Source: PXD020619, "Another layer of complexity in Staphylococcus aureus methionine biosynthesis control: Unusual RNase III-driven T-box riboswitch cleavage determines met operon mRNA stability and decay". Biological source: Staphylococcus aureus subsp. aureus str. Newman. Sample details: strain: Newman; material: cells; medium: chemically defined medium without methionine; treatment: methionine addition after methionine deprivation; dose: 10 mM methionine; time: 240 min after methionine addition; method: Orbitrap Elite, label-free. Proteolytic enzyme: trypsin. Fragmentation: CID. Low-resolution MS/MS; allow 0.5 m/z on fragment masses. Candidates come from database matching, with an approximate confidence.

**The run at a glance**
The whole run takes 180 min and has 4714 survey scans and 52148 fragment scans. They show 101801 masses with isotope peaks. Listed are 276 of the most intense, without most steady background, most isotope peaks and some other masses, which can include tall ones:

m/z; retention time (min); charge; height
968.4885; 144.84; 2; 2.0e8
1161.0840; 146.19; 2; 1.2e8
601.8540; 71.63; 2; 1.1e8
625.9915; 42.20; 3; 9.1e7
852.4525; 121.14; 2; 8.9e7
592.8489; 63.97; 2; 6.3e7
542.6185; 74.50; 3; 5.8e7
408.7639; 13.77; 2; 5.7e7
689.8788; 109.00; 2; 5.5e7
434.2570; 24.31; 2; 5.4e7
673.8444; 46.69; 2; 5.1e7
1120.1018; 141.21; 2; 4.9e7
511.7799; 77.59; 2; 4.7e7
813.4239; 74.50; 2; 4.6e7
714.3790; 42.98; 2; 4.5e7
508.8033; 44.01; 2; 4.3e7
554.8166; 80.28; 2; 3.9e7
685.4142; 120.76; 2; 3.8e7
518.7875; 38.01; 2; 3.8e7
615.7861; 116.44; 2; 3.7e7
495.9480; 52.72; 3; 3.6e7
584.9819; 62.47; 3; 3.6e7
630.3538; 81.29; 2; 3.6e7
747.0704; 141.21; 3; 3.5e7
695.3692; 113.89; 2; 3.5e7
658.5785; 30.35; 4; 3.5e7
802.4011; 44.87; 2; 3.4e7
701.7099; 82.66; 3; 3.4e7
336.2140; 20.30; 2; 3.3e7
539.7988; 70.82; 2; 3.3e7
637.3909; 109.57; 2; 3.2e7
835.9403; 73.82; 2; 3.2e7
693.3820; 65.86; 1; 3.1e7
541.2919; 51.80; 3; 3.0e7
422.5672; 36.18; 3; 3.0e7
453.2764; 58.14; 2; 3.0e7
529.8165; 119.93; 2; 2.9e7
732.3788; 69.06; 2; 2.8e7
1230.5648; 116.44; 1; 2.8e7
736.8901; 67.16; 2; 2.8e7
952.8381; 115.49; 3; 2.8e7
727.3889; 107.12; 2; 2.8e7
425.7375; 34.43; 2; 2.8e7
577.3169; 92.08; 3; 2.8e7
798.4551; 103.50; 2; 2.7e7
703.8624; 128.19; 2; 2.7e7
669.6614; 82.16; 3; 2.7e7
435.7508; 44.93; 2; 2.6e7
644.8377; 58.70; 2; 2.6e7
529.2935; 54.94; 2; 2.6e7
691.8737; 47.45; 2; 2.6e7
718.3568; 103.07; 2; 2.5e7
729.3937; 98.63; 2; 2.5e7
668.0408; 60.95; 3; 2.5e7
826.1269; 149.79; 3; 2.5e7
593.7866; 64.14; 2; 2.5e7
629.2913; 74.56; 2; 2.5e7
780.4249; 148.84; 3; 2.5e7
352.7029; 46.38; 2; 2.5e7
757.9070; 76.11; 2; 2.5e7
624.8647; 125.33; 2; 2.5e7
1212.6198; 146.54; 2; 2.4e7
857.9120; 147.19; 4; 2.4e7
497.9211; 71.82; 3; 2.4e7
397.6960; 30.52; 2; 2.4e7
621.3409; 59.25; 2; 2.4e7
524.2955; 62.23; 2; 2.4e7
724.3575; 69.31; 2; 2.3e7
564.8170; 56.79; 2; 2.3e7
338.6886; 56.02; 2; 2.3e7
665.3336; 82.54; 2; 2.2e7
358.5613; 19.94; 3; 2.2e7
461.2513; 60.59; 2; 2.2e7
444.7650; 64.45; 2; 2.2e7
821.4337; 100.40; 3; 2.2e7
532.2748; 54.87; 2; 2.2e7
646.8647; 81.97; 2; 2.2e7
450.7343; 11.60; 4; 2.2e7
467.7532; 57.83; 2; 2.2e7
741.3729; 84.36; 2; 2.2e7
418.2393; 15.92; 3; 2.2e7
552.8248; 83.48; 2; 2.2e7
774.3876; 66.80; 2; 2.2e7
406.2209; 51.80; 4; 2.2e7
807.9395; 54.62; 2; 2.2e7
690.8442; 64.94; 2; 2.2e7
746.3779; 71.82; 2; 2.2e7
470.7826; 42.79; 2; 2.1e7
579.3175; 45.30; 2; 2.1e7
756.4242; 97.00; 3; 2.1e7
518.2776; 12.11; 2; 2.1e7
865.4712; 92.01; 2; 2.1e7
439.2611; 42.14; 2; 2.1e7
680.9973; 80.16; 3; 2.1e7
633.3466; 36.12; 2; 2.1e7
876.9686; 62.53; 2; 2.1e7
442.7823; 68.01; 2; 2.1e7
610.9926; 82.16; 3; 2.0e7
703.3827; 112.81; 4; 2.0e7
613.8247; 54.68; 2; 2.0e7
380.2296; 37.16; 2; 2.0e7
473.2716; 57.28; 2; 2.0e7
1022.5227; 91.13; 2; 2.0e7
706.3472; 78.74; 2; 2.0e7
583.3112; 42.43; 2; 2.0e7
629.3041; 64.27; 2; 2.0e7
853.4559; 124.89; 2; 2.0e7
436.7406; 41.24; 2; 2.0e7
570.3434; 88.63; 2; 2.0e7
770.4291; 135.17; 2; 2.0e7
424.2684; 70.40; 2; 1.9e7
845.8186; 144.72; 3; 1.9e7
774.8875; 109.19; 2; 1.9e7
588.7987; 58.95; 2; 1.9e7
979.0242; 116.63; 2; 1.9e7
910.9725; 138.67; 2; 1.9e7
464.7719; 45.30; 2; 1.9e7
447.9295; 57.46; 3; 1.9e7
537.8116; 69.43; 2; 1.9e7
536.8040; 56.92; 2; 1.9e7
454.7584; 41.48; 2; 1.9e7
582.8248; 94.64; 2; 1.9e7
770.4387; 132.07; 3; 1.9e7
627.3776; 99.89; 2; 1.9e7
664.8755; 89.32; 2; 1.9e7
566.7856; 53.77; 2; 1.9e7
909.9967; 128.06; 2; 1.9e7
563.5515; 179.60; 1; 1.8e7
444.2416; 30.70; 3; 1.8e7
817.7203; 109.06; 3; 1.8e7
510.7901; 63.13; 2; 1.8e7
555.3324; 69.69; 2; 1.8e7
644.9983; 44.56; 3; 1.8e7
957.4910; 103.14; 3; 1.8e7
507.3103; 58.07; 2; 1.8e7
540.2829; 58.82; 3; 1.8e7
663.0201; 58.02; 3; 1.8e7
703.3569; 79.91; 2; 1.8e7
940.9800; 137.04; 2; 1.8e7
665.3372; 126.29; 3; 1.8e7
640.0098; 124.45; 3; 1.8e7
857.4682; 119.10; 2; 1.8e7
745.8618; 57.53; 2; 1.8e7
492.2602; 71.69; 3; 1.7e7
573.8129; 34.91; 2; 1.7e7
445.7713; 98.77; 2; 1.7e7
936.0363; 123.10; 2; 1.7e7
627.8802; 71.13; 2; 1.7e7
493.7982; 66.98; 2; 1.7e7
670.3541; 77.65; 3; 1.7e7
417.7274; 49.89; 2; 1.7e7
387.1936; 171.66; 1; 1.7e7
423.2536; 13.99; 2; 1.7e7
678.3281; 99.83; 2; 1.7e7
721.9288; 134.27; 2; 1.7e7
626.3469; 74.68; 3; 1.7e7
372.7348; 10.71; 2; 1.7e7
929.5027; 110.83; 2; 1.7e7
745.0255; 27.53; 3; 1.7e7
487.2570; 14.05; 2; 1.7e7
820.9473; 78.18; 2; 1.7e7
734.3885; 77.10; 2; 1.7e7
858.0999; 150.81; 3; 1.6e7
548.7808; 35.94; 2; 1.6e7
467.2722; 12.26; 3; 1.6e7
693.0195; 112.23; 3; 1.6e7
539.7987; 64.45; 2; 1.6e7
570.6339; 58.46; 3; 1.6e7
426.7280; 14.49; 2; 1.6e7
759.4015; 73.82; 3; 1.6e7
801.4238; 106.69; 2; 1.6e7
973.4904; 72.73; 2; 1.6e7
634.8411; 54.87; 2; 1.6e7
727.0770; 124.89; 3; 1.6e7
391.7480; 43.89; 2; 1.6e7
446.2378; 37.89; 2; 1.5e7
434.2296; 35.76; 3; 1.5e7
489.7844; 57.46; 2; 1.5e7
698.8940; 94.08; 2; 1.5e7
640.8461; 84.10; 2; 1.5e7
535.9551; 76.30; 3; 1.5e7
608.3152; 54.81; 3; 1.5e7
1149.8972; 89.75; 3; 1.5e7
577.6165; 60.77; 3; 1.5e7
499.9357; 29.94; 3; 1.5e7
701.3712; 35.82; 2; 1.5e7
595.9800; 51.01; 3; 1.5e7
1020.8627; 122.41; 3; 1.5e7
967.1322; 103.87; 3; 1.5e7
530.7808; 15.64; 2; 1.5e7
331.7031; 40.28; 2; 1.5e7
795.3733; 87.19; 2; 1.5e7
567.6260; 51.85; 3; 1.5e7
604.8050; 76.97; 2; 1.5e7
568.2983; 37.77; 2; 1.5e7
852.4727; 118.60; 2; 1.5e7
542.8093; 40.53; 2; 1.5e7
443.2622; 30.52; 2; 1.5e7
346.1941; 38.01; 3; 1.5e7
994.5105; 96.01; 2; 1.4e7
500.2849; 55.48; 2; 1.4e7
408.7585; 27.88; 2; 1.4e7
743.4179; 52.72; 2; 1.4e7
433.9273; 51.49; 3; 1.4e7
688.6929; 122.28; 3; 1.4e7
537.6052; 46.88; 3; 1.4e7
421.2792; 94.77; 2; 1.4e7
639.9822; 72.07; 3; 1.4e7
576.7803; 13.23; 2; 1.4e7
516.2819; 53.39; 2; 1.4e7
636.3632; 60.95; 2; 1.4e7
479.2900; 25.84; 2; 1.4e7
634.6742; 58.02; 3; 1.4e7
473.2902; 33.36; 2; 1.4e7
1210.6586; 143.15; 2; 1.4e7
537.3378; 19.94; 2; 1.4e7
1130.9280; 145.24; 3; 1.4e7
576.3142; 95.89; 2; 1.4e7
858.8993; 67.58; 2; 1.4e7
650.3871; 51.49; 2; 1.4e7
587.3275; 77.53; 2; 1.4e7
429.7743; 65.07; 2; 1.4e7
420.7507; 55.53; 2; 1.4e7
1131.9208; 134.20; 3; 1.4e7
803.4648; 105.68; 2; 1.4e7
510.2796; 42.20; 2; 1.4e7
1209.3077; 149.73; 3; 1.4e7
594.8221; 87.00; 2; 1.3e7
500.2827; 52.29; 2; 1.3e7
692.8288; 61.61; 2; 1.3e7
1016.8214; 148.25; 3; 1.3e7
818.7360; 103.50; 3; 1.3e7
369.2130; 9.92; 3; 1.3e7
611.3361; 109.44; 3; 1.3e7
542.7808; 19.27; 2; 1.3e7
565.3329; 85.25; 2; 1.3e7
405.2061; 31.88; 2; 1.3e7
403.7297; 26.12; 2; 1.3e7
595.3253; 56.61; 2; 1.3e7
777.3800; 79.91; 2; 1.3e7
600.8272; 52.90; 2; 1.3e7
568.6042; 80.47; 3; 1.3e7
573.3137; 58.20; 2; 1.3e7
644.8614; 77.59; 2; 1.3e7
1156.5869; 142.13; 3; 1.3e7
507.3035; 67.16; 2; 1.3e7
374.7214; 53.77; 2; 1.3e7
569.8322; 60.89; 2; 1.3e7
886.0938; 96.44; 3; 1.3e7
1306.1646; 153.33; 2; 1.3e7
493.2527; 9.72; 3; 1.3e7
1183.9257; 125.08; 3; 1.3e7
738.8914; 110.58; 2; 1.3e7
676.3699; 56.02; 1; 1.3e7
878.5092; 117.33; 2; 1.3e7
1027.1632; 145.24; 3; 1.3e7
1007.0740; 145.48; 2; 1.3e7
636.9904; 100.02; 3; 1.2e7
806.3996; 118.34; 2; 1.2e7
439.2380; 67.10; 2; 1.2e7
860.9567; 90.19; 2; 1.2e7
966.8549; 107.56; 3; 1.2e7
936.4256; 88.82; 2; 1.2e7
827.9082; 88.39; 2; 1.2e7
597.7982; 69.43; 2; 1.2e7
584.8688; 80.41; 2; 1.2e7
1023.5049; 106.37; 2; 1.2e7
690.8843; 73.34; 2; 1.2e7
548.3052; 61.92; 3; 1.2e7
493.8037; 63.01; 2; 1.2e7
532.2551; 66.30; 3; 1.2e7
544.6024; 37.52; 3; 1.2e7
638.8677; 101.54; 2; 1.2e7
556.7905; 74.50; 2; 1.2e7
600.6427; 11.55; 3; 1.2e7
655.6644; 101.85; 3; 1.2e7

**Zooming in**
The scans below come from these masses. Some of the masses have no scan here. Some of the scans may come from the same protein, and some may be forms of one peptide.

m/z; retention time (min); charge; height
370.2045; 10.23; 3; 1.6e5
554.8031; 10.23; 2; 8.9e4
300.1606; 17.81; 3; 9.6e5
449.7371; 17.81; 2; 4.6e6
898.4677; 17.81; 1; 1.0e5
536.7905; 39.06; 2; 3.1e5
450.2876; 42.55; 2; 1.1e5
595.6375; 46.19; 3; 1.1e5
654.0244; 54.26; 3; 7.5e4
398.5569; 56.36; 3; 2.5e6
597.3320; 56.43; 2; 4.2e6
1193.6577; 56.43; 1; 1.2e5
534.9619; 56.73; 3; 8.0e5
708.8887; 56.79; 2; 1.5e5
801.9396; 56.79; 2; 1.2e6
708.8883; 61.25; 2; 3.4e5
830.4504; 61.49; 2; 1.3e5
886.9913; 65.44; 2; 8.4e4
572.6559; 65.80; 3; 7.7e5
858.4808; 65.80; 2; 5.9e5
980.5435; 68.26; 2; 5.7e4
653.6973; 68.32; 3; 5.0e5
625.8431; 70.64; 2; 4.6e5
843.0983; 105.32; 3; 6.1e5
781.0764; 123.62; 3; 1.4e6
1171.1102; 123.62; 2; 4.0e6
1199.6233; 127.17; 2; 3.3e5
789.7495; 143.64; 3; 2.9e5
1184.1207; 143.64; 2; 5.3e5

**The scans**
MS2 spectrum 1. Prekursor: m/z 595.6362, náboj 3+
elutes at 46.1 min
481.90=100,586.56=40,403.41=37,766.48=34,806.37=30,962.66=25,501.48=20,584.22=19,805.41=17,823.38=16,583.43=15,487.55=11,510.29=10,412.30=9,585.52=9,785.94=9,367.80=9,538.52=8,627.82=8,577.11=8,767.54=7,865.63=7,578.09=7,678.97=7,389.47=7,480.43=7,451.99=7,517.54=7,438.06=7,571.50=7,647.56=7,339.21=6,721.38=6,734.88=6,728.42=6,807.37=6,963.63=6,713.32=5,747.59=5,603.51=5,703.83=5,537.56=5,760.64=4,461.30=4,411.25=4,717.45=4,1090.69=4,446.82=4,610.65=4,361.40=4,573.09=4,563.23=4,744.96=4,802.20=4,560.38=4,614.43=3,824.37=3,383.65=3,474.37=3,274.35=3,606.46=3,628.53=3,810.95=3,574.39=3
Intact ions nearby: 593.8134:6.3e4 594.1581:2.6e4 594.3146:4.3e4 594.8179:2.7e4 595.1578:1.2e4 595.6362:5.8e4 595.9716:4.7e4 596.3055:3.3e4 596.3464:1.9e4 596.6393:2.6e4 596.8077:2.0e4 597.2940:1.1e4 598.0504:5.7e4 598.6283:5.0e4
Top candidate: QYHHEGAPVYEIITK (confidence 99%)
From: Protein VraX (vraX, Q7A2W7)
Fragment annotation: y3 (361.40), y4 (474.37), y5 (603.51), y6 (766.48), y7 (865.63), y8 (962.66), y8++ (481.90), y9++ (517.54), y10 (1090.69), y12++ (678.97), y13++ (747.59), b7 (823.38), b9++ (510.29), y5-H2O (585.52), b3-H2O (411.25), b7-H2O (805.41), b7-NH3 (806.37), b7-H2O++ (403.41), b9-H2O++ (501.48), b7++ or b3-NH3 (412.30), y6 iso1 (767.54), b7-NH3 iso1 (807.37), b7 iso1 (824.37), y8 iso1 (963.63)

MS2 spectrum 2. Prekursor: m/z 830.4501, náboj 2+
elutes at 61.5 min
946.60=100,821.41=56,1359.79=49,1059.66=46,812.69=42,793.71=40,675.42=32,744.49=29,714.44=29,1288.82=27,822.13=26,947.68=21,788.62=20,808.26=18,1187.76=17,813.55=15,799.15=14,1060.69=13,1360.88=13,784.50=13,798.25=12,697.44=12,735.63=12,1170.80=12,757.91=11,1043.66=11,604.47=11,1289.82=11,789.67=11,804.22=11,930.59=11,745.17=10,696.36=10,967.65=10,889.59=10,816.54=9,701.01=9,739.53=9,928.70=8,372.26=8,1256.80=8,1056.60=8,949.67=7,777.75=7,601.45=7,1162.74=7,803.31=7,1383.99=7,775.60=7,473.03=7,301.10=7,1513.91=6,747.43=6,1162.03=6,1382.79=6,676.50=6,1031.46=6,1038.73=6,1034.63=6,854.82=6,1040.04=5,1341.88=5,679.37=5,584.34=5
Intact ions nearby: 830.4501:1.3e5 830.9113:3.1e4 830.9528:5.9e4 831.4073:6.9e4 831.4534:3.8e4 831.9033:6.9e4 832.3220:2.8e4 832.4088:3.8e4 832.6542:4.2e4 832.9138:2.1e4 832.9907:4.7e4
Top candidate: [Carbamidomethyl]-DKATQLGTIANETIK (confidence 80%) or D[Carbamidomethyl]KATQLGTIANETIK (confidence 5%)
Localization is not certain.
From: Uncharacterized protein (NWMN_1645, A0A0H3K8U0)
Fragment annotation, assuming the first: y5 (604.47), y6 (675.42), y7 (788.62), y8 (889.59), y9 (946.60), y10 (1059.66), y11 (1187.76), y12 (1288.82), y13 (1359.79), y14++ (744.49), b2 (301.10), b3 (372.26), b5 (601.45), b6 (714.44), b10 (1056.60), b13++ (701.01), b14 (1513.91), y9-H2O (928.70), y13-H2O (1341.88), y14-H2O++ (735.63), b5-NH3 (584.34), b6-H2O (696.36), b6-NH3 (697.44), b9-H2O (967.65), b10-H2O (1038.73), b13-H2O (1382.79), b11 or y11-NH3 (1170.80), parent-H2O++ (821.41), y6 iso1 (676.50), y7 iso1 (789.67), y9 iso1 (947.68), y10 iso1 (1060.69), y12 iso1 (1289.82), y13 iso1 (1360.88)

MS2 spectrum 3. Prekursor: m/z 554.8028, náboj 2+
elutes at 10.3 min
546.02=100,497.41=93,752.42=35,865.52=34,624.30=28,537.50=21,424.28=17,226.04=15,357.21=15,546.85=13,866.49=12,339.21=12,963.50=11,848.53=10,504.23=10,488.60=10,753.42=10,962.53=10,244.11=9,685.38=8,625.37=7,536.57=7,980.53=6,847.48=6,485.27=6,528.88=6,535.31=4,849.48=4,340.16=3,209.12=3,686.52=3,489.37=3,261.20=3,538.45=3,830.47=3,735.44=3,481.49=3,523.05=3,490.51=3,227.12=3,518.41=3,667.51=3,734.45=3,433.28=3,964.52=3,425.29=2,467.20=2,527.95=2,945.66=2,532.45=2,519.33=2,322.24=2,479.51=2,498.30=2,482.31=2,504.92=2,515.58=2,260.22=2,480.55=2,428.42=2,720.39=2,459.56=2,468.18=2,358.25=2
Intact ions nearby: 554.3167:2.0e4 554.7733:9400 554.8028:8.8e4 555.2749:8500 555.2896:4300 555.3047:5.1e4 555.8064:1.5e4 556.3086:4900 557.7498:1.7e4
Top candidate: DKLKAEYNK (confidence 99%)
From: Uncharacterized protein (NWMN_1645, A0A0H3K8U0)
Fragment annotation: y2 (261.20), y3 (424.28), y5 (624.30), y6 (752.42), y7 (865.52), y7++ (433.28), y8++ (497.41), b2 (244.11), b3 (357.21), b4 (485.27), b6 (685.38), b7 (848.53), b8 (962.53), y4-H2O (535.31), y6-H2O (734.45), y6-NH3 (735.44), y7-H2O (847.48), b2-H2O (226.04), b3-H2O (339.21), b6-H2O (667.51), b7-H2O (830.47), parent-H2O++ (546.02), b3 iso1 (358.25), y3 iso1 (425.29), y5 iso1 (625.37), b6 iso1 (686.52), y6 iso1 (753.42), b7 iso1 (849.48), y7 iso1 (866.49)

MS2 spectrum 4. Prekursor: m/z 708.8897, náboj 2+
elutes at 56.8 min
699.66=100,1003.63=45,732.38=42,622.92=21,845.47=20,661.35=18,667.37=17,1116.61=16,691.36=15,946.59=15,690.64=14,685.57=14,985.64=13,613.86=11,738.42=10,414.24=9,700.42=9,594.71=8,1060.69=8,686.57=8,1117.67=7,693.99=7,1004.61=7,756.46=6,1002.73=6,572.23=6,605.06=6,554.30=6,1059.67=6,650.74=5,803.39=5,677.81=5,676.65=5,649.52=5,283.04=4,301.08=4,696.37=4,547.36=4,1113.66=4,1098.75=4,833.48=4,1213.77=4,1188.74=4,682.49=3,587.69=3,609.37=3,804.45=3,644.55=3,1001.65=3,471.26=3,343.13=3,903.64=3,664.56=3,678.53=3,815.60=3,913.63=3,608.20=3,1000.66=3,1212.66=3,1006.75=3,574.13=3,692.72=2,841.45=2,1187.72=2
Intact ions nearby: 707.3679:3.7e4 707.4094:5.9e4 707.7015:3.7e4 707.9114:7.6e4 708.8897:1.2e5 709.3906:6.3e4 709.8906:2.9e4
Top candidate: ATQLGTIANE[Carbamidomethyl]TIK (confidence 40%) or ATQLGTIANETIK[Carbamidomethyl] (confidence 35%) or something else (confidence 25%)
Localization is not certain.
From: Uncharacterized protein (NWMN_1645, A0A0H3K8U0), if the peptide is right
Fragment annotation, assuming the first: y4 (547.36), y5 (661.35), y6 (732.38), y7 (845.47), y8 (946.59), y9 (1003.63), y10 (1116.61), y11++ (622.92), b3 (301.08), b4 (414.24), b5 (471.26), b6 (572.23), b7 (685.57), b8 (756.46), y11-H2O++ (613.86), b3-H2O (283.04), b6-H2O (554.30), b7-H2O (667.37), b8-H2O (738.42), parent-H2O++ (699.66), b7 iso1 (686.57), y9 iso1 (1004.61), y10 iso1 (1117.67)

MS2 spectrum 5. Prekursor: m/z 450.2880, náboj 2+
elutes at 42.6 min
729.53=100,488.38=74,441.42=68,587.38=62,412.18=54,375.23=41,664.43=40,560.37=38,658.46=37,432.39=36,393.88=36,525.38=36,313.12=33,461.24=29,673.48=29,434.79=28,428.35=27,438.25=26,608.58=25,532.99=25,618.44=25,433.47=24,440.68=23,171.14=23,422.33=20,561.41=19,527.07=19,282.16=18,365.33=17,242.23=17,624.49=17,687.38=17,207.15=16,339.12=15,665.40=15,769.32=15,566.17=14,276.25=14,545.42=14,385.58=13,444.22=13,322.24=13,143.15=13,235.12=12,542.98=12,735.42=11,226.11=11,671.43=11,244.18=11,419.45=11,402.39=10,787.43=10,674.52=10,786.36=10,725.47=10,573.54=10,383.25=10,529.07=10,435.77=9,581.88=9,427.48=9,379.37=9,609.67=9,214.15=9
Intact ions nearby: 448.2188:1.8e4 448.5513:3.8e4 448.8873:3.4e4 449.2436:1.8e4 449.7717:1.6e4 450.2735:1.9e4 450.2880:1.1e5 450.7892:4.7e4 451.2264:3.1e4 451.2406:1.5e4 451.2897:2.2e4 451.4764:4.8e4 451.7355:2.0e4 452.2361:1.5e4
Top candidate: AVAAVLVTR (confidence 99%)
From: Uncharacterized protein (NWMN_1645, A0A0H3K8U0)
Fragment annotation: y2 (276.25), y3 (375.23), y4 (488.38), y5 (587.38), y6 (658.46), y7 (729.53), y7++ (365.33), b2 (171.14), b3 (242.23), b4 (313.12), b5 (412.18), b6 (525.38), b7 (624.49), b8 (725.47), a2 (143.15), a3 (214.15), parent-H2O++ (441.42)

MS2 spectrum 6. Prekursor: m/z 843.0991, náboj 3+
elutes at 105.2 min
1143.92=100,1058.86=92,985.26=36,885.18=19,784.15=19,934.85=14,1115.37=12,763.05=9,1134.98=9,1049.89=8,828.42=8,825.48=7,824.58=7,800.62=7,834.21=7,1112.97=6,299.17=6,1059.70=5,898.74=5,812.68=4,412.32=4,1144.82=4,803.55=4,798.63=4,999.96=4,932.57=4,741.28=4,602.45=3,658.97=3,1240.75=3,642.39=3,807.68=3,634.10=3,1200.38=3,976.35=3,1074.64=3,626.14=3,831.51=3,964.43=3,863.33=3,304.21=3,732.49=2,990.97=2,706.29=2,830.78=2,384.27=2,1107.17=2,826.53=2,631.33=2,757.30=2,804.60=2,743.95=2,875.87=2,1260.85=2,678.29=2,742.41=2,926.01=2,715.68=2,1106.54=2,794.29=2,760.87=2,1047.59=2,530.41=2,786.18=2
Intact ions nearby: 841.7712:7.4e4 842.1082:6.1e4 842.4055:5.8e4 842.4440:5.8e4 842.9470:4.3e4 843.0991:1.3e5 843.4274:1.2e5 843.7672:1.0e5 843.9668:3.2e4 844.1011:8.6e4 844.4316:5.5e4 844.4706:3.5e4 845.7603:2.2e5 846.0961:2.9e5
Top candidate: unknown

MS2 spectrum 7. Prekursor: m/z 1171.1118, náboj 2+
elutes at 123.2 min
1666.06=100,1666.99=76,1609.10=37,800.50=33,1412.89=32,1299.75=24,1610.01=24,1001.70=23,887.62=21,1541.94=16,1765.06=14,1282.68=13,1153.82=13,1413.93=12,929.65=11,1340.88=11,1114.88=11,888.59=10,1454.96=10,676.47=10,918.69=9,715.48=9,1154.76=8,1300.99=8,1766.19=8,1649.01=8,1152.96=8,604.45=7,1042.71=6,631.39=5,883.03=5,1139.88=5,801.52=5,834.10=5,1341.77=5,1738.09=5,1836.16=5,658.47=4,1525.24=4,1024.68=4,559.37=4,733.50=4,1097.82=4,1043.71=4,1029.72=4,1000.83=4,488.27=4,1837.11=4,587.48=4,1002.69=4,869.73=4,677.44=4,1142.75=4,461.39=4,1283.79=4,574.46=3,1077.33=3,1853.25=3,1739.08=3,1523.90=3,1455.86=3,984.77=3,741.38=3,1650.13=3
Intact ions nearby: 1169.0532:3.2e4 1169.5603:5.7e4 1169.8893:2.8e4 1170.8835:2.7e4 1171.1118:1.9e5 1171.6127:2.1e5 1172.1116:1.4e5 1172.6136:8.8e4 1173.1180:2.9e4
Top candidate: LGGYDAVGPVLQGLNSPVNDLSR (confidence 99%)
From: Phosphate acetyltransferase (pta, P65862)
Fragment annotation: y5 (604.45), y7 (800.50), y8 (887.62), y9 (1001.70), y12 (1299.75), y13 (1412.89), y15 (1609.10), y16 (1666.06), y17 (1765.06), y18 (1836.16), y18++ (918.69), b7 (676.47), b8 (733.50), b10 (929.65), b11 (1042.71), b14 (1340.88), b15 (1454.96), b16 (1541.94), b18 (1738.09), y5-NH3 (587.48), y10-NH3 (1097.82), y16-NH3 (1649.01), b5-H2O (488.27), b6-H2O (559.37), b7-H2O (658.47), b8-H2O (715.48), b11-H2O (1024.68), b16-H2O (1523.90), a12 (1142.75), y10 or y22++ (1114.88), b12-NH3 or y11-H2O (1153.82), b7 iso1 (677.44), y7 iso1 (801.52), y8 iso1 (888.59), y9 iso1 (1002.69), b11 iso1 (1043.71), b14 iso1 (1341.77), y13 iso1 (1413.93), b15 iso1 (1455.86), y15 iso1 (1610.01), y16-NH3 iso1 (1650.13), y16 iso1 (1666.99), b18 iso1 (1739.08), y17 iso1 (1766.19), y18 iso1 (1837.11)

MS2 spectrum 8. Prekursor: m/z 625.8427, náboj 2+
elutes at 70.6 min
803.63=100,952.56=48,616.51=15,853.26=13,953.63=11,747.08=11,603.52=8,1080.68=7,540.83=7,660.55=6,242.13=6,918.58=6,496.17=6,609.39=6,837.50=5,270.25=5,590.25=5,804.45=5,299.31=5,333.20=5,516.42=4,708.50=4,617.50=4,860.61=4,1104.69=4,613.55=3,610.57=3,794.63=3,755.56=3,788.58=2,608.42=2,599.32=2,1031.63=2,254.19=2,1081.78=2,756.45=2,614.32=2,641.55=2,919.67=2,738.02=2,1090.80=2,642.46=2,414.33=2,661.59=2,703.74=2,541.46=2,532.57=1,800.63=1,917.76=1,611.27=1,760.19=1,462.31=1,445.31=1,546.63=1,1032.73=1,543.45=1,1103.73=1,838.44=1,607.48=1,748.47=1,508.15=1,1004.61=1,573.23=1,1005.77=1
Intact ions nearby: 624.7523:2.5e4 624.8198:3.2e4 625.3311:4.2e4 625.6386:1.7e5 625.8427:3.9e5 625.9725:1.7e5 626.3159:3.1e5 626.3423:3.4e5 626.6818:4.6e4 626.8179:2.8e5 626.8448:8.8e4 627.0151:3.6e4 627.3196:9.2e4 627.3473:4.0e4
Top candidate: [Carbamidomethyl]-IKDEVLYWK (confidence 80%) or something else (confidence 20%)
From: Uncharacterized protein (NWMN_1820, A0A0H3KHI4), if the peptide is right
Fragment annotation: y2 (333.20), y4 (609.39), y5 (708.50), y6 (837.50), y7 (952.56), y8 (1080.68), y8++ (540.83), b2 (299.31), b6 (755.56), b7 (918.58), b8 (1104.69), parent-H2O++ (616.51), y4 iso1 (610.57), y6 iso1 (838.44), b7 iso1 (919.67), y7 iso1 (953.63), y8 iso1 (1081.78)

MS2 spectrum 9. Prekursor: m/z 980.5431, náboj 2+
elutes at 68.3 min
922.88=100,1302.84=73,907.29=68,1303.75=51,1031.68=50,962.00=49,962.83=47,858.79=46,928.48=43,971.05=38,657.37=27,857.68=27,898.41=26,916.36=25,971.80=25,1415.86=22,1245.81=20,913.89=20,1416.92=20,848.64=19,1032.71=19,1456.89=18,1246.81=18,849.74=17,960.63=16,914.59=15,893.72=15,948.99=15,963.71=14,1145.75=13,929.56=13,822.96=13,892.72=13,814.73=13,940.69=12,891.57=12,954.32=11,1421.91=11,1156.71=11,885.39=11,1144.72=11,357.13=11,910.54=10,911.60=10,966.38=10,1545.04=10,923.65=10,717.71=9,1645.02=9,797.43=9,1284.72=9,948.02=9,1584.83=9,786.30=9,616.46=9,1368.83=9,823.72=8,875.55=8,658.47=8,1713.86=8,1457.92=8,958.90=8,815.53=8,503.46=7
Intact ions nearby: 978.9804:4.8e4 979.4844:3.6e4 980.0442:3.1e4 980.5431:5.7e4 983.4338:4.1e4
Top candidate: DKATQLGTIANETIKEVK at M+1 (confidence 99%)
From: Uncharacterized protein (NWMN_1645, A0A0H3K8U0)
Fragment annotation: y4 (503.46), y5 (616.46), y8 (960.63), y9 (1031.68), y10 (1144.72), y11 (1245.81), y12 (1302.84), y13 (1415.86), y15 (1645.02), y15++ (822.96), y16++ (858.79), y17++ (922.88), b6 (657.37), b8 (815.53), b9 (928.48), b14 (1456.89), b15 (1584.83), b16 (1713.86), b16++ (857.68), b17++ (907.29), b8-H2O (797.43), b9-H2O (910.54), parent-H2O++ (971.05), b6 iso1 (658.47), b9 iso1 (929.56), y9 iso1 (1032.71), y11 iso1 (1246.81), y12 iso1 (1303.75), y13 iso1 (1416.92), b14 iso1 (1457.92)

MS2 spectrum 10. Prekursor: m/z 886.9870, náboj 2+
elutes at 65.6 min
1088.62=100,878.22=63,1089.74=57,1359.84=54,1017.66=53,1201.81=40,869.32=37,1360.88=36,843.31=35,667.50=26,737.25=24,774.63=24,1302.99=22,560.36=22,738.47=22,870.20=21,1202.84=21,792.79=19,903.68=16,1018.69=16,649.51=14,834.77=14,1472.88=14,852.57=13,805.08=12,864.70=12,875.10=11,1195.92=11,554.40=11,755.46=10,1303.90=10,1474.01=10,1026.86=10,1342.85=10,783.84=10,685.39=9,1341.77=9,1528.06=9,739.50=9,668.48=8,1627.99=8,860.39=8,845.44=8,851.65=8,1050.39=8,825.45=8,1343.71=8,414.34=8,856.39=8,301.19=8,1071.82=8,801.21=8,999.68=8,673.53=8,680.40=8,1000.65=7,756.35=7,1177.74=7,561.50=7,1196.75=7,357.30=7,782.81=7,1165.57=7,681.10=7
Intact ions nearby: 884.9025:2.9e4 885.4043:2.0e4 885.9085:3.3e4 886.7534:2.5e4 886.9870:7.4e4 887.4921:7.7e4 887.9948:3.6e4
Top candidate: ATQLGTIANETIK[Carbamidomethyl]EVK (confidence 55%) or ATQLGTIANETIKE[Carbamidomethyl]VK (confidence 15%) or something else (confidence 30%)
Localization is not certain.
From: Uncharacterized protein (NWMN_1645, A0A0H3K8U0), if the peptide is right
Fragment annotation, assuming the first: y4 (560.36), y5 (673.53), y6 (774.63), y7 (903.68), y8 (1017.66), y9 (1088.62), y10 (1201.81), y11 (1302.99), y12 (1359.84), y12++ (680.40), y13 (1472.88), y13++ (737.25), y14++ (801.21), y15++ (851.65), b3 (301.19), b4 (414.34), b7 (685.39), b14 (1528.06), y3-H2O (357.30), y9-NH3 (1071.82), y12-H2O (1341.77), y12-NH3 (1342.85), b6-H2O (554.40), b7-H2O (667.50), b9-H2O (852.57), parent-H2O++ (878.22), y4 iso1 (561.50), y8 iso1 (1018.69), y9 iso1 (1089.74), y10 iso1 (1202.84), y11 iso1 (1303.90), y12-NH3 iso1 (1343.71), y12 iso1 (1360.88), y13 iso1 (1474.01)

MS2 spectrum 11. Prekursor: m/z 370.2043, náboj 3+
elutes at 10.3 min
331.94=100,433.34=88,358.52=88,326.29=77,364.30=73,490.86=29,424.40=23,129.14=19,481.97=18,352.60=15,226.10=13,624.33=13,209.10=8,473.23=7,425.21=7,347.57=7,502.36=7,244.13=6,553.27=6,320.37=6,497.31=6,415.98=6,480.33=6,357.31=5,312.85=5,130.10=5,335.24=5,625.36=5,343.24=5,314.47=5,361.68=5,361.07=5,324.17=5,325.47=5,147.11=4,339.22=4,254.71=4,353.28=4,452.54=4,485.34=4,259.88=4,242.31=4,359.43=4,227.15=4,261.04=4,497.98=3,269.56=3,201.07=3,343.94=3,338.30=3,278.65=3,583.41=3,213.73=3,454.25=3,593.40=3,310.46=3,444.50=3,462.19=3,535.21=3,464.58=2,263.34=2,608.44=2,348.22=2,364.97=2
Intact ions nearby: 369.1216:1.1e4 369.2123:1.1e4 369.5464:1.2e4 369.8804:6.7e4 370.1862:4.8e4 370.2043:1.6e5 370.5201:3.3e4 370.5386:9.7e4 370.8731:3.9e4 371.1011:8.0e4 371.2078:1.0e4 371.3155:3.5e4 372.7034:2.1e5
Same neutral mass as scan 3, at another charge and at about the same time. Recurring here: scan 3's b3, b4, y5 and y7++.
Top candidate: DKLKAEYNK (confidence 99%)
From: Uncharacterized protein (NWMN_1645, A0A0H3K8U0)
Fragment annotation: y1 (147.11), y4 (553.27), y5 (624.33), y7++ (433.34), y8+++ (331.94), b3 (357.31), b4 (485.34), b8++ (481.97), y1-H2O (129.14), b2-H2O (226.10), y7-H2O++ or y3 (424.40), parent-H2O+++ (364.30), y5 iso1 (625.36)

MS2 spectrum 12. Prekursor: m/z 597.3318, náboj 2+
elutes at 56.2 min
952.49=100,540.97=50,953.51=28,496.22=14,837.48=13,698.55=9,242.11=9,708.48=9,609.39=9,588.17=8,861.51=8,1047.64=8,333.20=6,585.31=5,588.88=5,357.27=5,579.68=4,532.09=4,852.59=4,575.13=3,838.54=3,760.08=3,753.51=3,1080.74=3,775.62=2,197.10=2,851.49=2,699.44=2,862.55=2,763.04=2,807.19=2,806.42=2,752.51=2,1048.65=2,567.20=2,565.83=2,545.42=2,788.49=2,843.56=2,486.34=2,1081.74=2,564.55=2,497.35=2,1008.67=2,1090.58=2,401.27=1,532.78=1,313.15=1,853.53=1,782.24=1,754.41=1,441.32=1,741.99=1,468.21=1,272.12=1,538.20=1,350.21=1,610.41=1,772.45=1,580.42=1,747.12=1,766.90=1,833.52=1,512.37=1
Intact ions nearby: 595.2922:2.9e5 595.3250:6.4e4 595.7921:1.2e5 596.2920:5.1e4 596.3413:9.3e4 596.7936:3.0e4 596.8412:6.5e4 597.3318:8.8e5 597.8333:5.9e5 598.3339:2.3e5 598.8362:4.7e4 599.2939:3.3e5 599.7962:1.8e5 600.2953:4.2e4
Top candidate: IKDEVLYWK (confidence 99%)
From: Uncharacterized protein (NWMN_1820, A0A0H3KHI4)
Fragment annotation: y2 (333.20), y3 (496.22), y4 (609.39), y5 (708.48), y6 (837.48), y7 (952.49), y8 (1080.74), y8++ (540.97), b2 (242.11), b3 (357.27), b5 (585.31), b6 (698.55), b7 (861.51), b8 (1047.64), parent-H2O++ (588.17), y3 iso1 (497.35), y4 iso1 (610.41), b6 iso1 (699.44), y6 iso1 (838.54), b7 iso1 (862.55), y7 iso1 (953.51), b8 iso1 (1048.65), y8 iso1 (1081.74)

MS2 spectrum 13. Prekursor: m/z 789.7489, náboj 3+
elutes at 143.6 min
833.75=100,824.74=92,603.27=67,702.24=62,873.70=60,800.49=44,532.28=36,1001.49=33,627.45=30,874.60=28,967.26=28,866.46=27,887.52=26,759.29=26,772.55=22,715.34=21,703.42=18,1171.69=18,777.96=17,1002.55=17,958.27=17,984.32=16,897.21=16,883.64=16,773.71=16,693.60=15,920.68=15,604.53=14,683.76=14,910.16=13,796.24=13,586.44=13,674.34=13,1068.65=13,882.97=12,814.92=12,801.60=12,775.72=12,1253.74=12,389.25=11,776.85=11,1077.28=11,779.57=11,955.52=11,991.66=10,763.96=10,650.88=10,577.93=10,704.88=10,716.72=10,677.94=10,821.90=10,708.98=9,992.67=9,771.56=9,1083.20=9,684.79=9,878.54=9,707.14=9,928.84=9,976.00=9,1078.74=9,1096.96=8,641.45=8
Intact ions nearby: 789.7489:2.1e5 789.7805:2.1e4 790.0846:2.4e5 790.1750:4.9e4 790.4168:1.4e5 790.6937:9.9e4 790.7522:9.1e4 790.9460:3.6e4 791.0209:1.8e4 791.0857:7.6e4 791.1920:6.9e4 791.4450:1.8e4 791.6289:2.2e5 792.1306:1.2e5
Relative to scan 7, the neutral mass is about 26.02 Da heavier. Shared peaks include scan 7's y7, y8 and y9. Shifted by that mass: scan 7's b7 to 702.24, b10 to 955.52, b11 to 1068.65.
Top candidate: [Delta:H(2)C(2)]-LGGYDAVGPVLQGLNSPVNDLSR (confidence 90%)
From: Phosphate acetyltransferase (pta, P65862)
Fragment annotation: y6 (703.42), y7 (800.49), y8 (887.52), y9 (1001.49), y11 (1171.69), y11++ (586.44), y13++ (707.14), y16++ (833.75), y19++ (976.00), b5 (532.28), b6 (603.27), b7 (702.24), b10 (955.52), b11 (1068.65), b13 (1253.74), b13++ (627.45), b18-H2O++ (873.70), a4 (389.25), y7 iso1 (801.60), y9 iso1 (1002.55)

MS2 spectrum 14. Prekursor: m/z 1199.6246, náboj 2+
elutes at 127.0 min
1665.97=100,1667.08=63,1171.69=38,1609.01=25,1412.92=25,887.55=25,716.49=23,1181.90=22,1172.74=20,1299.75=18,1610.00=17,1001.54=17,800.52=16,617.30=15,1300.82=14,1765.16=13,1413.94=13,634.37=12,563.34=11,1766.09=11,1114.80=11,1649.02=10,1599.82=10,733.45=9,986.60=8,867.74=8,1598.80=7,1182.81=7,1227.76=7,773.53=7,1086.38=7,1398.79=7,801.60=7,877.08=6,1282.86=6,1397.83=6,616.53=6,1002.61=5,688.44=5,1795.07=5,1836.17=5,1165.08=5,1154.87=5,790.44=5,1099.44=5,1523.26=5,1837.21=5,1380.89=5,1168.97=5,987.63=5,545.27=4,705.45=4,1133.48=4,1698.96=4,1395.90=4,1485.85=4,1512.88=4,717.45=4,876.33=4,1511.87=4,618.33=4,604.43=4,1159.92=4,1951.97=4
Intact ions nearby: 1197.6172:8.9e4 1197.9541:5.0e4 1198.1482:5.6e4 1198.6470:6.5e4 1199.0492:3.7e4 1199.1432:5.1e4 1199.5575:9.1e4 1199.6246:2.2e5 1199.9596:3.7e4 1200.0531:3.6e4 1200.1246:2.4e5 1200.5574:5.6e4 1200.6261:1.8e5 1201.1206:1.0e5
Top candidate: [Carbamidomethyl]-LGGYDAVGPVLQGLNSPVNDLSR (confidence 30%) or LGGYD[Carbamidomethyl]AVGPVLQGLNSPVNDLSR (confidence 20%) or something else (confidence 50%)
Localization is not certain.
From: Phosphate acetyltransferase (pta, P65862), if the peptide is right
Fragment annotation, assuming the first: y5 (604.43), y7 (800.52), y9 (1001.54), y11 (1171.69), y12 (1299.75), y13 (1412.92), y15 (1609.01), y16 (1665.97), y17 (1765.16), y18 (1836.17), y21++ (1086.38), b5 (563.34), b6 (634.37), b7 (733.45), b8 (790.44), b10 (986.60), b12 (1227.76), b14 (1397.83), b16 (1598.80), b18 (1795.07), y13-NH3 (1395.90), y16-NH3 (1649.02), b5-H2O (545.27), b6-NH3 (617.30), b14-NH3 (1380.89), a7 (705.45), y8 or b9 (887.55), y10 or y22++ (1114.80), b6-NH3 iso1 (618.33), y7 iso1 (801.60), b10 iso1 (987.63), y9 iso1 (1002.61), y11 iso1 (1172.74), y12 iso1 (1300.82), y13 iso1 (1413.94), y15 iso1 (1610.00), y16 iso1 (1667.08), y17 iso1 (1766.09), y18 iso1 (1837.21)

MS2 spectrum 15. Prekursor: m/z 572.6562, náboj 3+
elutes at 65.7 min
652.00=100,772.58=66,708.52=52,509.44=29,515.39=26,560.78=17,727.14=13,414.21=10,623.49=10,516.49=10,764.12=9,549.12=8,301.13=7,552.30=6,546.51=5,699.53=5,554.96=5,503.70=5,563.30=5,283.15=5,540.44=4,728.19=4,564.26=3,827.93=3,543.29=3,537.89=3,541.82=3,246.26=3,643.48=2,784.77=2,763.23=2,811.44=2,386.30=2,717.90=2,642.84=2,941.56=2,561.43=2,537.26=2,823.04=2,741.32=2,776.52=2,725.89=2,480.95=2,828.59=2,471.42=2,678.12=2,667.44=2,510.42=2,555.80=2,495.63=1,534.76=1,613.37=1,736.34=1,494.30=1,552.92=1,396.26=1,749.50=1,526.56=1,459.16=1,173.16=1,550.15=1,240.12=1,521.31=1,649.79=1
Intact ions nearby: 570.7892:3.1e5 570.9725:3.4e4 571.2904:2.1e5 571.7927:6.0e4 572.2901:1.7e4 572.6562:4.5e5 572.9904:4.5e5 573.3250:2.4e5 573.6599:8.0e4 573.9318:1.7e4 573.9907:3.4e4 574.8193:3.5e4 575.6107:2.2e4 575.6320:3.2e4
Top candidate: ATQLGTIANETIKEVK (confidence 99%)
From: Uncharacterized protein (NWMN_1645, A0A0H3K8U0)
Fragment annotation: y2 (246.26), y11++ (623.49), y12++ (652.00), y13++ (708.52), y14++ (772.58), y14+++ (515.39), y15++ (823.04), b3 (301.13), b4 (414.21), y14-H2O+++ (509.44), b3-H2O (283.15), b11-H2O++ (541.82), b14-H2O++ (727.14)

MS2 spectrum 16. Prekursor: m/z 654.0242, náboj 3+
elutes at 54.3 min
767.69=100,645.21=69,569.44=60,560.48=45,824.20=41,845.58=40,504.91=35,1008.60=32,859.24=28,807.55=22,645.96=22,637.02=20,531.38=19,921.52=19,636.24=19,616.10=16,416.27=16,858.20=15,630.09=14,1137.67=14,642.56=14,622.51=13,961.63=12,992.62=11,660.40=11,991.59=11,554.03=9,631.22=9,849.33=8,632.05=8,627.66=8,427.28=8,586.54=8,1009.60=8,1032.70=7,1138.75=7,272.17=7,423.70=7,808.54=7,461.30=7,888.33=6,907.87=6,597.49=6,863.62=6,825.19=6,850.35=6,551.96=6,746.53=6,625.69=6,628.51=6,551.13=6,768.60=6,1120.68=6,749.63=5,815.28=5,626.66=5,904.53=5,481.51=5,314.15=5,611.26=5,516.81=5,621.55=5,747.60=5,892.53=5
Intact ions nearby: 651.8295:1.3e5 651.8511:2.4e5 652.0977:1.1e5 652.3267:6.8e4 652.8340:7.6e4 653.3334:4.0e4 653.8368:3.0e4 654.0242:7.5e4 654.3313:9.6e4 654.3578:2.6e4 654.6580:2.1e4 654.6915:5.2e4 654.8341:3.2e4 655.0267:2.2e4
Top candidate: DKATQLGTIAN[Deamidated]ETIKEVK (confidence 75%) or something else (confidence 25%)
From: Uncharacterized protein (NWMN_1645, A0A0H3K8U0), if the peptide is right
Fragment annotation: y8 (961.63), y8++ (481.51), y9 (1032.70), y9++ (516.81), y16++ (859.24), b4 (416.27), b12++ (622.51), b16++ (858.20)

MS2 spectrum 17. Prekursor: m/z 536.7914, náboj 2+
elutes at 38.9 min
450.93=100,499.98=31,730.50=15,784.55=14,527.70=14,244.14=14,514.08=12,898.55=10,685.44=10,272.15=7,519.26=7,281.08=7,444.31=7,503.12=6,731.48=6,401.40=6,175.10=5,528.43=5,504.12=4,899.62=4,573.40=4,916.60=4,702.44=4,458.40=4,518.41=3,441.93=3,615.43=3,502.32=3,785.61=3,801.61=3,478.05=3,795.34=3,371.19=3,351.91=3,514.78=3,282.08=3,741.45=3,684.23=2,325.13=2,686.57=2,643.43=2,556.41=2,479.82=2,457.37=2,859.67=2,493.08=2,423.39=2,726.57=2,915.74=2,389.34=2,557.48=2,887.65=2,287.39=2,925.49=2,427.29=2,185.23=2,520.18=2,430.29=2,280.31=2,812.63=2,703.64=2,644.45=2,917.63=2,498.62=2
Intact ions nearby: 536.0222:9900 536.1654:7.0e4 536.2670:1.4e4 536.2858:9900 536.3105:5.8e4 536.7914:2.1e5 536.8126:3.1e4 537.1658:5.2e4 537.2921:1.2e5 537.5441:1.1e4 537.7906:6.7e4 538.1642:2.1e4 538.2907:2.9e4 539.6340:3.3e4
Top candidate: [Carbamidomethyl]-DVVEEIRR (confidence 85%) or something else (confidence 15%)
From: Uncharacterized protein (NWMN_1820, A0A0H3KHI4)
Fragment annotation: y1 (175.10), y3 (444.31), y4 (573.40), y5 (702.44), y7++ (450.93), b2 (272.15), b3 (371.19), b7 (898.55), y4-NH3 (556.41), y5-NH3 (685.44), y6-NH3 (784.55), a2 (244.14), parent-H2O++ (527.70), y5-NH3 iso1 (686.57), y5 iso1 (703.64), y6-NH3 iso1 (785.61), b7 iso1 (899.62)

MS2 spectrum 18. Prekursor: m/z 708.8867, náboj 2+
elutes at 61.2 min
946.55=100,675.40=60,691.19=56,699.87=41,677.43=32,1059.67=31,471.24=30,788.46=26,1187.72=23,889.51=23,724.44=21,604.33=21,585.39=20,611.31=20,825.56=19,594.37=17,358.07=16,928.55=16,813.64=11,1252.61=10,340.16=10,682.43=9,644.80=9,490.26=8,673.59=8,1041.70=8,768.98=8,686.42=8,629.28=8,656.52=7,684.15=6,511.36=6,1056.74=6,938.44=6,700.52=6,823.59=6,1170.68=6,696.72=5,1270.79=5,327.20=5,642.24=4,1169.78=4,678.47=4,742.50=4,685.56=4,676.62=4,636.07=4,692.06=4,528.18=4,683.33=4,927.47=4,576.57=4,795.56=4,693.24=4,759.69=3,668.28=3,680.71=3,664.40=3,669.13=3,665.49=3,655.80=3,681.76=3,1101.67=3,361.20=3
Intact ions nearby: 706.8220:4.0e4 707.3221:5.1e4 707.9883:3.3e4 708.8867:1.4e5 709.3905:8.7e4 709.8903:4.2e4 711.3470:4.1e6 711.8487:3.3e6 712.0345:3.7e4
Top candidate: [Carbamidomethyl]-ATQLGTIANETIK (confidence 70%) or something else (confidence 30%)
From: Uncharacterized protein (NWMN_1645, A0A0H3K8U0), if the peptide is right
Fragment annotation: y3 (361.20), y4 (490.26), y5 (604.33), y6 (675.40), y7 (788.46), y8 (889.51), y9 (946.55), y10 (1059.67), y11 (1187.72), y11++ (594.37), y12++ (644.80), b3 (358.07), b4 (471.24), b5 (528.18), b6 (629.28), b7 (742.50), b8 (813.64), b9 (927.47), y9-H2O (928.55), y10-H2O (1041.70), y11-NH3 (1170.68), y11-H2O++ (585.39), b3-H2O (340.16), b5-NH3 (511.36), b6-H2O (611.31), b7-H2O (724.44), b8-H2O (795.56), b12-H2O (1252.61), parent-H2O++ (699.87)

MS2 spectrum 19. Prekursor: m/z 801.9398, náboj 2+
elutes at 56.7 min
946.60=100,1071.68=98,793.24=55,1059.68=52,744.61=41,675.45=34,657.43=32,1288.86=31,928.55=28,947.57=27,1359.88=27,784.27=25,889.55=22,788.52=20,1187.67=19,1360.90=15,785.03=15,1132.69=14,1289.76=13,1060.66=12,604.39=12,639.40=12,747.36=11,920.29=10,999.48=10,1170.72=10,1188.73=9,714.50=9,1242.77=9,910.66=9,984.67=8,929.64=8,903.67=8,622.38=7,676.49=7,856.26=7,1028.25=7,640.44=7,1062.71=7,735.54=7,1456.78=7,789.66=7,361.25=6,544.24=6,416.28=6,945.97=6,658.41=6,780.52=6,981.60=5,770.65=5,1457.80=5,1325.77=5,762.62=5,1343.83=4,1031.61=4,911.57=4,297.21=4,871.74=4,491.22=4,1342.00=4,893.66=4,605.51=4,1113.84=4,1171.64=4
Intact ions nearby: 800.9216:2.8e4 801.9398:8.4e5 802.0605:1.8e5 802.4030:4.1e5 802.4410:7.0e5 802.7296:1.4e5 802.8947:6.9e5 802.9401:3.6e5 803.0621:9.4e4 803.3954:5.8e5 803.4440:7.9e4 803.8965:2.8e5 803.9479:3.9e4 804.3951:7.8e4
Top candidate: DKATQLGTIANETIK (confidence 99%)
From: Uncharacterized protein (NWMN_1645, A0A0H3K8U0)
Fragment annotation: y3 (361.25), y5 (604.39), y6 (675.45), y7 (788.52), y8 (889.55), y9 (946.60), y10 (1059.68), y11 (1187.67), y12 (1288.86), y13 (1359.88), y14++ (744.61), b4 (416.28), b5 (544.24), b6 (657.43), b7 (714.50), b9 (928.55), b10 (999.48), b12 (1242.77), b13 (1343.83), b14 (1456.78), y7-H2O (770.65), y11-NH3 (1170.72), y14-H2O++ (735.54), b3-H2O (297.21), b6-H2O (639.40), b9-H2O (910.66), b10-H2O (981.60), b13-H2O (1325.77), parent-H2O++ (793.24), y5 iso1 (605.51), y6 iso1 (676.49), y7 iso1 (789.66), b9 iso1 (929.64), y9 iso1 (947.57), y10 iso1 (1060.66), y11-NH3 iso1 (1171.64), y11 iso1 (1188.73), y12 iso1 (1289.76), y13 iso1 (1360.90), b14 iso1 (1457.80)

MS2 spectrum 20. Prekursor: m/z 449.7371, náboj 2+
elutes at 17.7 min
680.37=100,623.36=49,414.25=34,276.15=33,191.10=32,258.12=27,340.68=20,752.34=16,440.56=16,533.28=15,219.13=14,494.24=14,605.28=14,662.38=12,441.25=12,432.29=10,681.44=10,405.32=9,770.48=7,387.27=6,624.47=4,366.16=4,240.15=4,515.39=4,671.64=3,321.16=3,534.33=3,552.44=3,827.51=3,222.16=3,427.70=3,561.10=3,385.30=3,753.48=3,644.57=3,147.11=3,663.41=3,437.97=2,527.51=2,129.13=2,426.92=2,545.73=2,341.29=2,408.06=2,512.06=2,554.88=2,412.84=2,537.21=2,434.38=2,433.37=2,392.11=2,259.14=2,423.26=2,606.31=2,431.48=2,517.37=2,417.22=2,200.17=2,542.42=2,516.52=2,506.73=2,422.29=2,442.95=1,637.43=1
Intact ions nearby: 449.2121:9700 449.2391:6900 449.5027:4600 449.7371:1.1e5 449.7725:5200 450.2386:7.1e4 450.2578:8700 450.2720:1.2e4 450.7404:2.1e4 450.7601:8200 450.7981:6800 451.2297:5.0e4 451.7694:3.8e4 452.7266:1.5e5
Top candidate: AFFKEEK (confidence 99%)
From: Uncharacterized protein (NWMN_1645, A0A0H3K8U0)
Fragment annotation: y1 (147.11), y2 (276.15), y4 (533.28), y5 (680.37), y5++ (340.68), y6 (827.51), y6++ (414.25), b2 (219.13), b3 (366.16), b4 (494.24), b5 (623.36), b6 (752.34), y1-H2O (129.13), y3-H2O (387.27), y4-H2O (515.39), y5-H2O (662.38), b5-H2O (605.28), a2 (191.10), y2-H2O or y4-H2O++ (258.12), y3 or y6-H2O++ (405.32), parent-H2O++ (440.56), y4-H2O iso1 (516.52), y4 iso1 (534.33), b5 iso1 (624.47), y5 iso1 (681.44), b6 iso1 (753.48)

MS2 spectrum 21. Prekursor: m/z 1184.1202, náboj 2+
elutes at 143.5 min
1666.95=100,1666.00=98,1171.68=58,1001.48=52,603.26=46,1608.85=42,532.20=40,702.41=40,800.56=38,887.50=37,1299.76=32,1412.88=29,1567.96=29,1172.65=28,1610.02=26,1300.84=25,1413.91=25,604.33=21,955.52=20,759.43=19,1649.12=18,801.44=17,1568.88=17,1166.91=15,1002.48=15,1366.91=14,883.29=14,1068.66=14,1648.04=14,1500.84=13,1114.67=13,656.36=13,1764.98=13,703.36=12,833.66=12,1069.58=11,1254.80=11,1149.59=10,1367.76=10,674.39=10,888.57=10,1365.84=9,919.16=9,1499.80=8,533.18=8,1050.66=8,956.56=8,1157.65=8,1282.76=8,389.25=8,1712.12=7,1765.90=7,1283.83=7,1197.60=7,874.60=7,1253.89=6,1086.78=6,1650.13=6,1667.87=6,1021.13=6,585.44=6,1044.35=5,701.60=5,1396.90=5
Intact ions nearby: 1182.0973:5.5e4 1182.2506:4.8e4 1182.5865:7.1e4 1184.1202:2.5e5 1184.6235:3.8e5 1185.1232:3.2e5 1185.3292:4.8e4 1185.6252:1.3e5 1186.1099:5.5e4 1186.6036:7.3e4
The same neutral mass as scan 13, at another charge and at about the same time. The peaks in common include scan 13's b10, b11, b13, y7, y8, y9, y11 and y16++.
Top candidate: [Delta:H(2)C(2)]-LGGYDAVGPVLQGLNSPVNDLSR (confidence 90%)
From: Phosphate acetyltransferase (pta, P65862)
Fragment annotation: y7 (800.56), y8 (887.50), y9 (1001.48), y10 (1114.67), y11 (1171.68), y12 (1299.76), y13 (1412.88), y15 (1608.85), y16 (1666.00), y16++ (833.66), y17 (1764.98), y17++ (883.29), b5 (532.20), b6 (603.26), b7 (702.41), b8 (759.43), b10 (955.52), b11 (1068.66), b13 (1253.89), b14 (1366.91), b16 (1567.96), y12-NH3 (1282.76), b6-H2O (585.44), b11-H2O (1050.66), a4 (389.25), a7 (674.39), b17-NH3 or y16-H2O (1648.04), b5 iso1 (533.18), y7 iso1 (801.44), y8 iso1 (888.57), b10 iso1 (956.56), y9 iso1 (1002.48), b11 iso1 (1069.58), y11 iso1 (1172.65), y12-NH3 iso1 (1283.83), y12 iso1 (1300.84), b14 iso1 (1367.76), y13 iso1 (1413.91), b16 iso1 (1568.88), y15 iso1 (1610.02), y16 iso1 (1666.95), y17 iso1 (1765.90)

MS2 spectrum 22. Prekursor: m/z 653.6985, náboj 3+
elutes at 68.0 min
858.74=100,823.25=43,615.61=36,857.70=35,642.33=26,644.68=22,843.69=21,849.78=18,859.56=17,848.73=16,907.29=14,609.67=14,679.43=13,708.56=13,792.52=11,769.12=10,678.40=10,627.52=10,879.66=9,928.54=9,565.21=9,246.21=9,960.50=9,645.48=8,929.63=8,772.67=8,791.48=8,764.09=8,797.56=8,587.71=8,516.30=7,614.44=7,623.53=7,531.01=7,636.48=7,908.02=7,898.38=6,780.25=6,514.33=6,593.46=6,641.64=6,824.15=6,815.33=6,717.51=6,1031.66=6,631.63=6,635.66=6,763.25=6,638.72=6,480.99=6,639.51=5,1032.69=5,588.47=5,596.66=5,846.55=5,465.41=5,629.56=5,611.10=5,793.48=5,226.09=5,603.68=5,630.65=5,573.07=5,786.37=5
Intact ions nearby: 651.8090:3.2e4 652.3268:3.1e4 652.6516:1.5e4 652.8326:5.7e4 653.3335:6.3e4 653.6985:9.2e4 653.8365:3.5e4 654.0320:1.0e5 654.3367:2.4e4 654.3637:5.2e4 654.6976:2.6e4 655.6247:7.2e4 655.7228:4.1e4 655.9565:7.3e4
Compared with scan 15, the neutral mass is about 243.13 Da heavier. Shared peaks include that scan's y2, y11++, y13++, y14++ and y15++.
Top candidate: DKATQLGTIANETIKEVK (confidence 99%)
From: Uncharacterized protein (NWMN_1645, A0A0H3K8U0)
Fragment annotation: y2 (246.21), y6 (717.51), y7 (846.55), y8 (960.50), y9 (1031.66), y11++ (623.53), y13++ (708.56), y14++ (772.67), y15++ (823.25), y16++ (858.74), y17+++ (615.61), b8 (815.33), b9 (928.54), b16++ (857.70), b17++ (907.29), b2-H2O (226.09), b16-H2O++ (848.73)

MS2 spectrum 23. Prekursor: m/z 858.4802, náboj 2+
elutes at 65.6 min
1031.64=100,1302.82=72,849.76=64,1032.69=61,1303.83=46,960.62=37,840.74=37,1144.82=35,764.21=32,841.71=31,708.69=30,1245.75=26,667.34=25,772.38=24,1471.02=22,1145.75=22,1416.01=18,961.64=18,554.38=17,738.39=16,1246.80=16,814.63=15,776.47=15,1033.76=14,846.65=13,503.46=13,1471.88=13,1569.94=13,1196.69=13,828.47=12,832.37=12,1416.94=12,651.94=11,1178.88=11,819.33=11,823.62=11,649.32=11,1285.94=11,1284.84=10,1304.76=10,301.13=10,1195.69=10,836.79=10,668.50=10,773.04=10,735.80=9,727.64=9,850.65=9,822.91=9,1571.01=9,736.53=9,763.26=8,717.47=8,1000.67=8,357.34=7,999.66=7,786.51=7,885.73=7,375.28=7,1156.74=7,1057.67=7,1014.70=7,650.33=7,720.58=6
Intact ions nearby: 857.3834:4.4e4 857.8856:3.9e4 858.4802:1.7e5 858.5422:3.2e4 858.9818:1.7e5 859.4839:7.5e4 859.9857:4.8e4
The same neutral mass as scan 15, at another charge and at about the same time. Shared peaks include that scan's b3, y12++ and y13++.
Top candidate: ATQLGTIANETIKEVK (confidence 99%)
From: Uncharacterized protein (NWMN_1645, A0A0H3K8U0)
Fragment annotation: y3 (375.28), y4 (503.46), y6 (717.47), y7 (846.65), y8 (960.62), y9 (1031.64), y10 (1144.82), y11 (1245.75), y12 (1302.82), y12++ (651.94), y13 (1416.01), y13++ (708.69), b3 (301.13), b10 (999.66), b14 (1471.02), b15 (1569.94), y3-H2O (357.34), y9-NH3 (1014.70), y12-H2O (1284.84), b6-H2O (554.38), b12-H2O (1195.69), b12-NH3 (1196.69), parent-H2O++ (849.76), y8 iso1 (961.64), y9 iso1 (1032.69), y10 iso1 (1145.75), y11 iso1 (1246.80), y12 iso1 (1303.83), y13 iso1 (1416.94), b14 iso1 (1471.88), b15 iso1 (1571.01)

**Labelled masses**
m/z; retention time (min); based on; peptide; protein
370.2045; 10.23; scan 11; DKLKAEYNK; Uncharacterized protein (A0A0H3K8U0)
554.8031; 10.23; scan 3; DKLKAEYNK; Uncharacterized protein (A0A0H3K8U0)
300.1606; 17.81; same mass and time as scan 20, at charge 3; AFFKEEK; Uncharacterized protein (A0A0H3K8U0)
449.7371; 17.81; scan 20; AFFKEEK; Uncharacterized protein (A0A0H3K8U0)
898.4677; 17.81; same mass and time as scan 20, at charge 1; AFFKEEK; Uncharacterized protein (A0A0H3K8U0)
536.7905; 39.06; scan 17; [Carbamidomethyl]-DVVEEIRR; Uncharacterized protein (A0A0H3KHI4)
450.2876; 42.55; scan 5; AVAAVLVTR; Uncharacterized protein (A0A0H3K8U0)
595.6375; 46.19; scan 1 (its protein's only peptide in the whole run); QYHHEGAPVYEIITK; vraX (rests on one peptide)
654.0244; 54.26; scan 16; DKATQLGTIAN[Deamidated]ETIKEVK (uncertain); Uncharacterized protein (A0A0H3K8U0), if the peptide is right
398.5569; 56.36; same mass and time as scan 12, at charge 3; IKDEVLYWK; Uncharacterized protein (A0A0H3KHI4)
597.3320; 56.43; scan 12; IKDEVLYWK; Uncharacterized protein (A0A0H3KHI4)
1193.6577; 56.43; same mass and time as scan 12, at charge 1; IKDEVLYWK; Uncharacterized protein (A0A0H3KHI4)
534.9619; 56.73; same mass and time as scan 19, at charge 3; DKATQLGTIANETIK; Uncharacterized protein (A0A0H3K8U0)
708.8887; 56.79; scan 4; ATQLGTIANE[Carbamidomethyl]TIK (only a guess); Uncharacterized protein (A0A0H3K8U0), if the peptide is right
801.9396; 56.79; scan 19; DKATQLGTIANETIK; Uncharacterized protein (A0A0H3K8U0)
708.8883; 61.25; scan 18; [Carbamidomethyl]-ATQLGTIANETIK (uncertain); Uncharacterized protein (A0A0H3K8U0), if the peptide is right
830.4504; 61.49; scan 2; [Carbamidomethyl]-DKATQLGTIANETIK (site uncertain); Uncharacterized protein (A0A0H3K8U0)
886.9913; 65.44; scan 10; ATQLGTIANETIK[Carbamidomethyl]EVK (uncertain); Uncharacterized protein (A0A0H3K8U0), if the peptide is right
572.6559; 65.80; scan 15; ATQLGTIANETIKEVK; Uncharacterized protein (A0A0H3K8U0)
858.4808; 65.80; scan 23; ATQLGTIANETIKEVK; Uncharacterized protein (A0A0H3K8U0)
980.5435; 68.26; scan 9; DKATQLGTIANETIKEVK at M+1; Uncharacterized protein (A0A0H3K8U0)
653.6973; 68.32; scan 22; DKATQLGTIANETIKEVK; Uncharacterized protein (A0A0H3K8U0)
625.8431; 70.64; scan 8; [Carbamidomethyl]-IKDEVLYWK (uncertain); Uncharacterized protein (A0A0H3KHI4), if the peptide is right
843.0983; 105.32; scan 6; unassigned; -
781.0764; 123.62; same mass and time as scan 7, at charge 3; LGGYDAVGPVLQGLNSPVNDLSR; pta
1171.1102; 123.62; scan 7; LGGYDAVGPVLQGLNSPVNDLSR; pta
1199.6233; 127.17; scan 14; [Carbamidomethyl]-LGGYDAVGPVLQGLNSPVNDLSR (only a guess); pta, if the peptide is right
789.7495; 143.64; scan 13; [Delta:H(2)C(2)]-LGGYDAVGPVLQGLNSPVNDLSR; pta
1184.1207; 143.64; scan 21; [Delta:H(2)C(2)]-LGGYDAVGPVLQGLNSPVNDLSR; pta

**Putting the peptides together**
- Scans 2, 3, 5, 9, 11, 15, 19, 20, 22 and 23: 6 peptides of Uncharacterized protein (NWMN_1645, A0A0H3K8U0). These scans cover residues 16-24, 29-37, 51-68 and 84-90 of its 140 residues. Scans 4, 10, 16 and 18 may belong here too.
- Scans 12 and 17: 2 peptides of Uncharacterized protein (NWMN_1820, A0A0H3KHI4). These scans cover residues 52-68 of its 91 residues. Scan 8 may belong here too.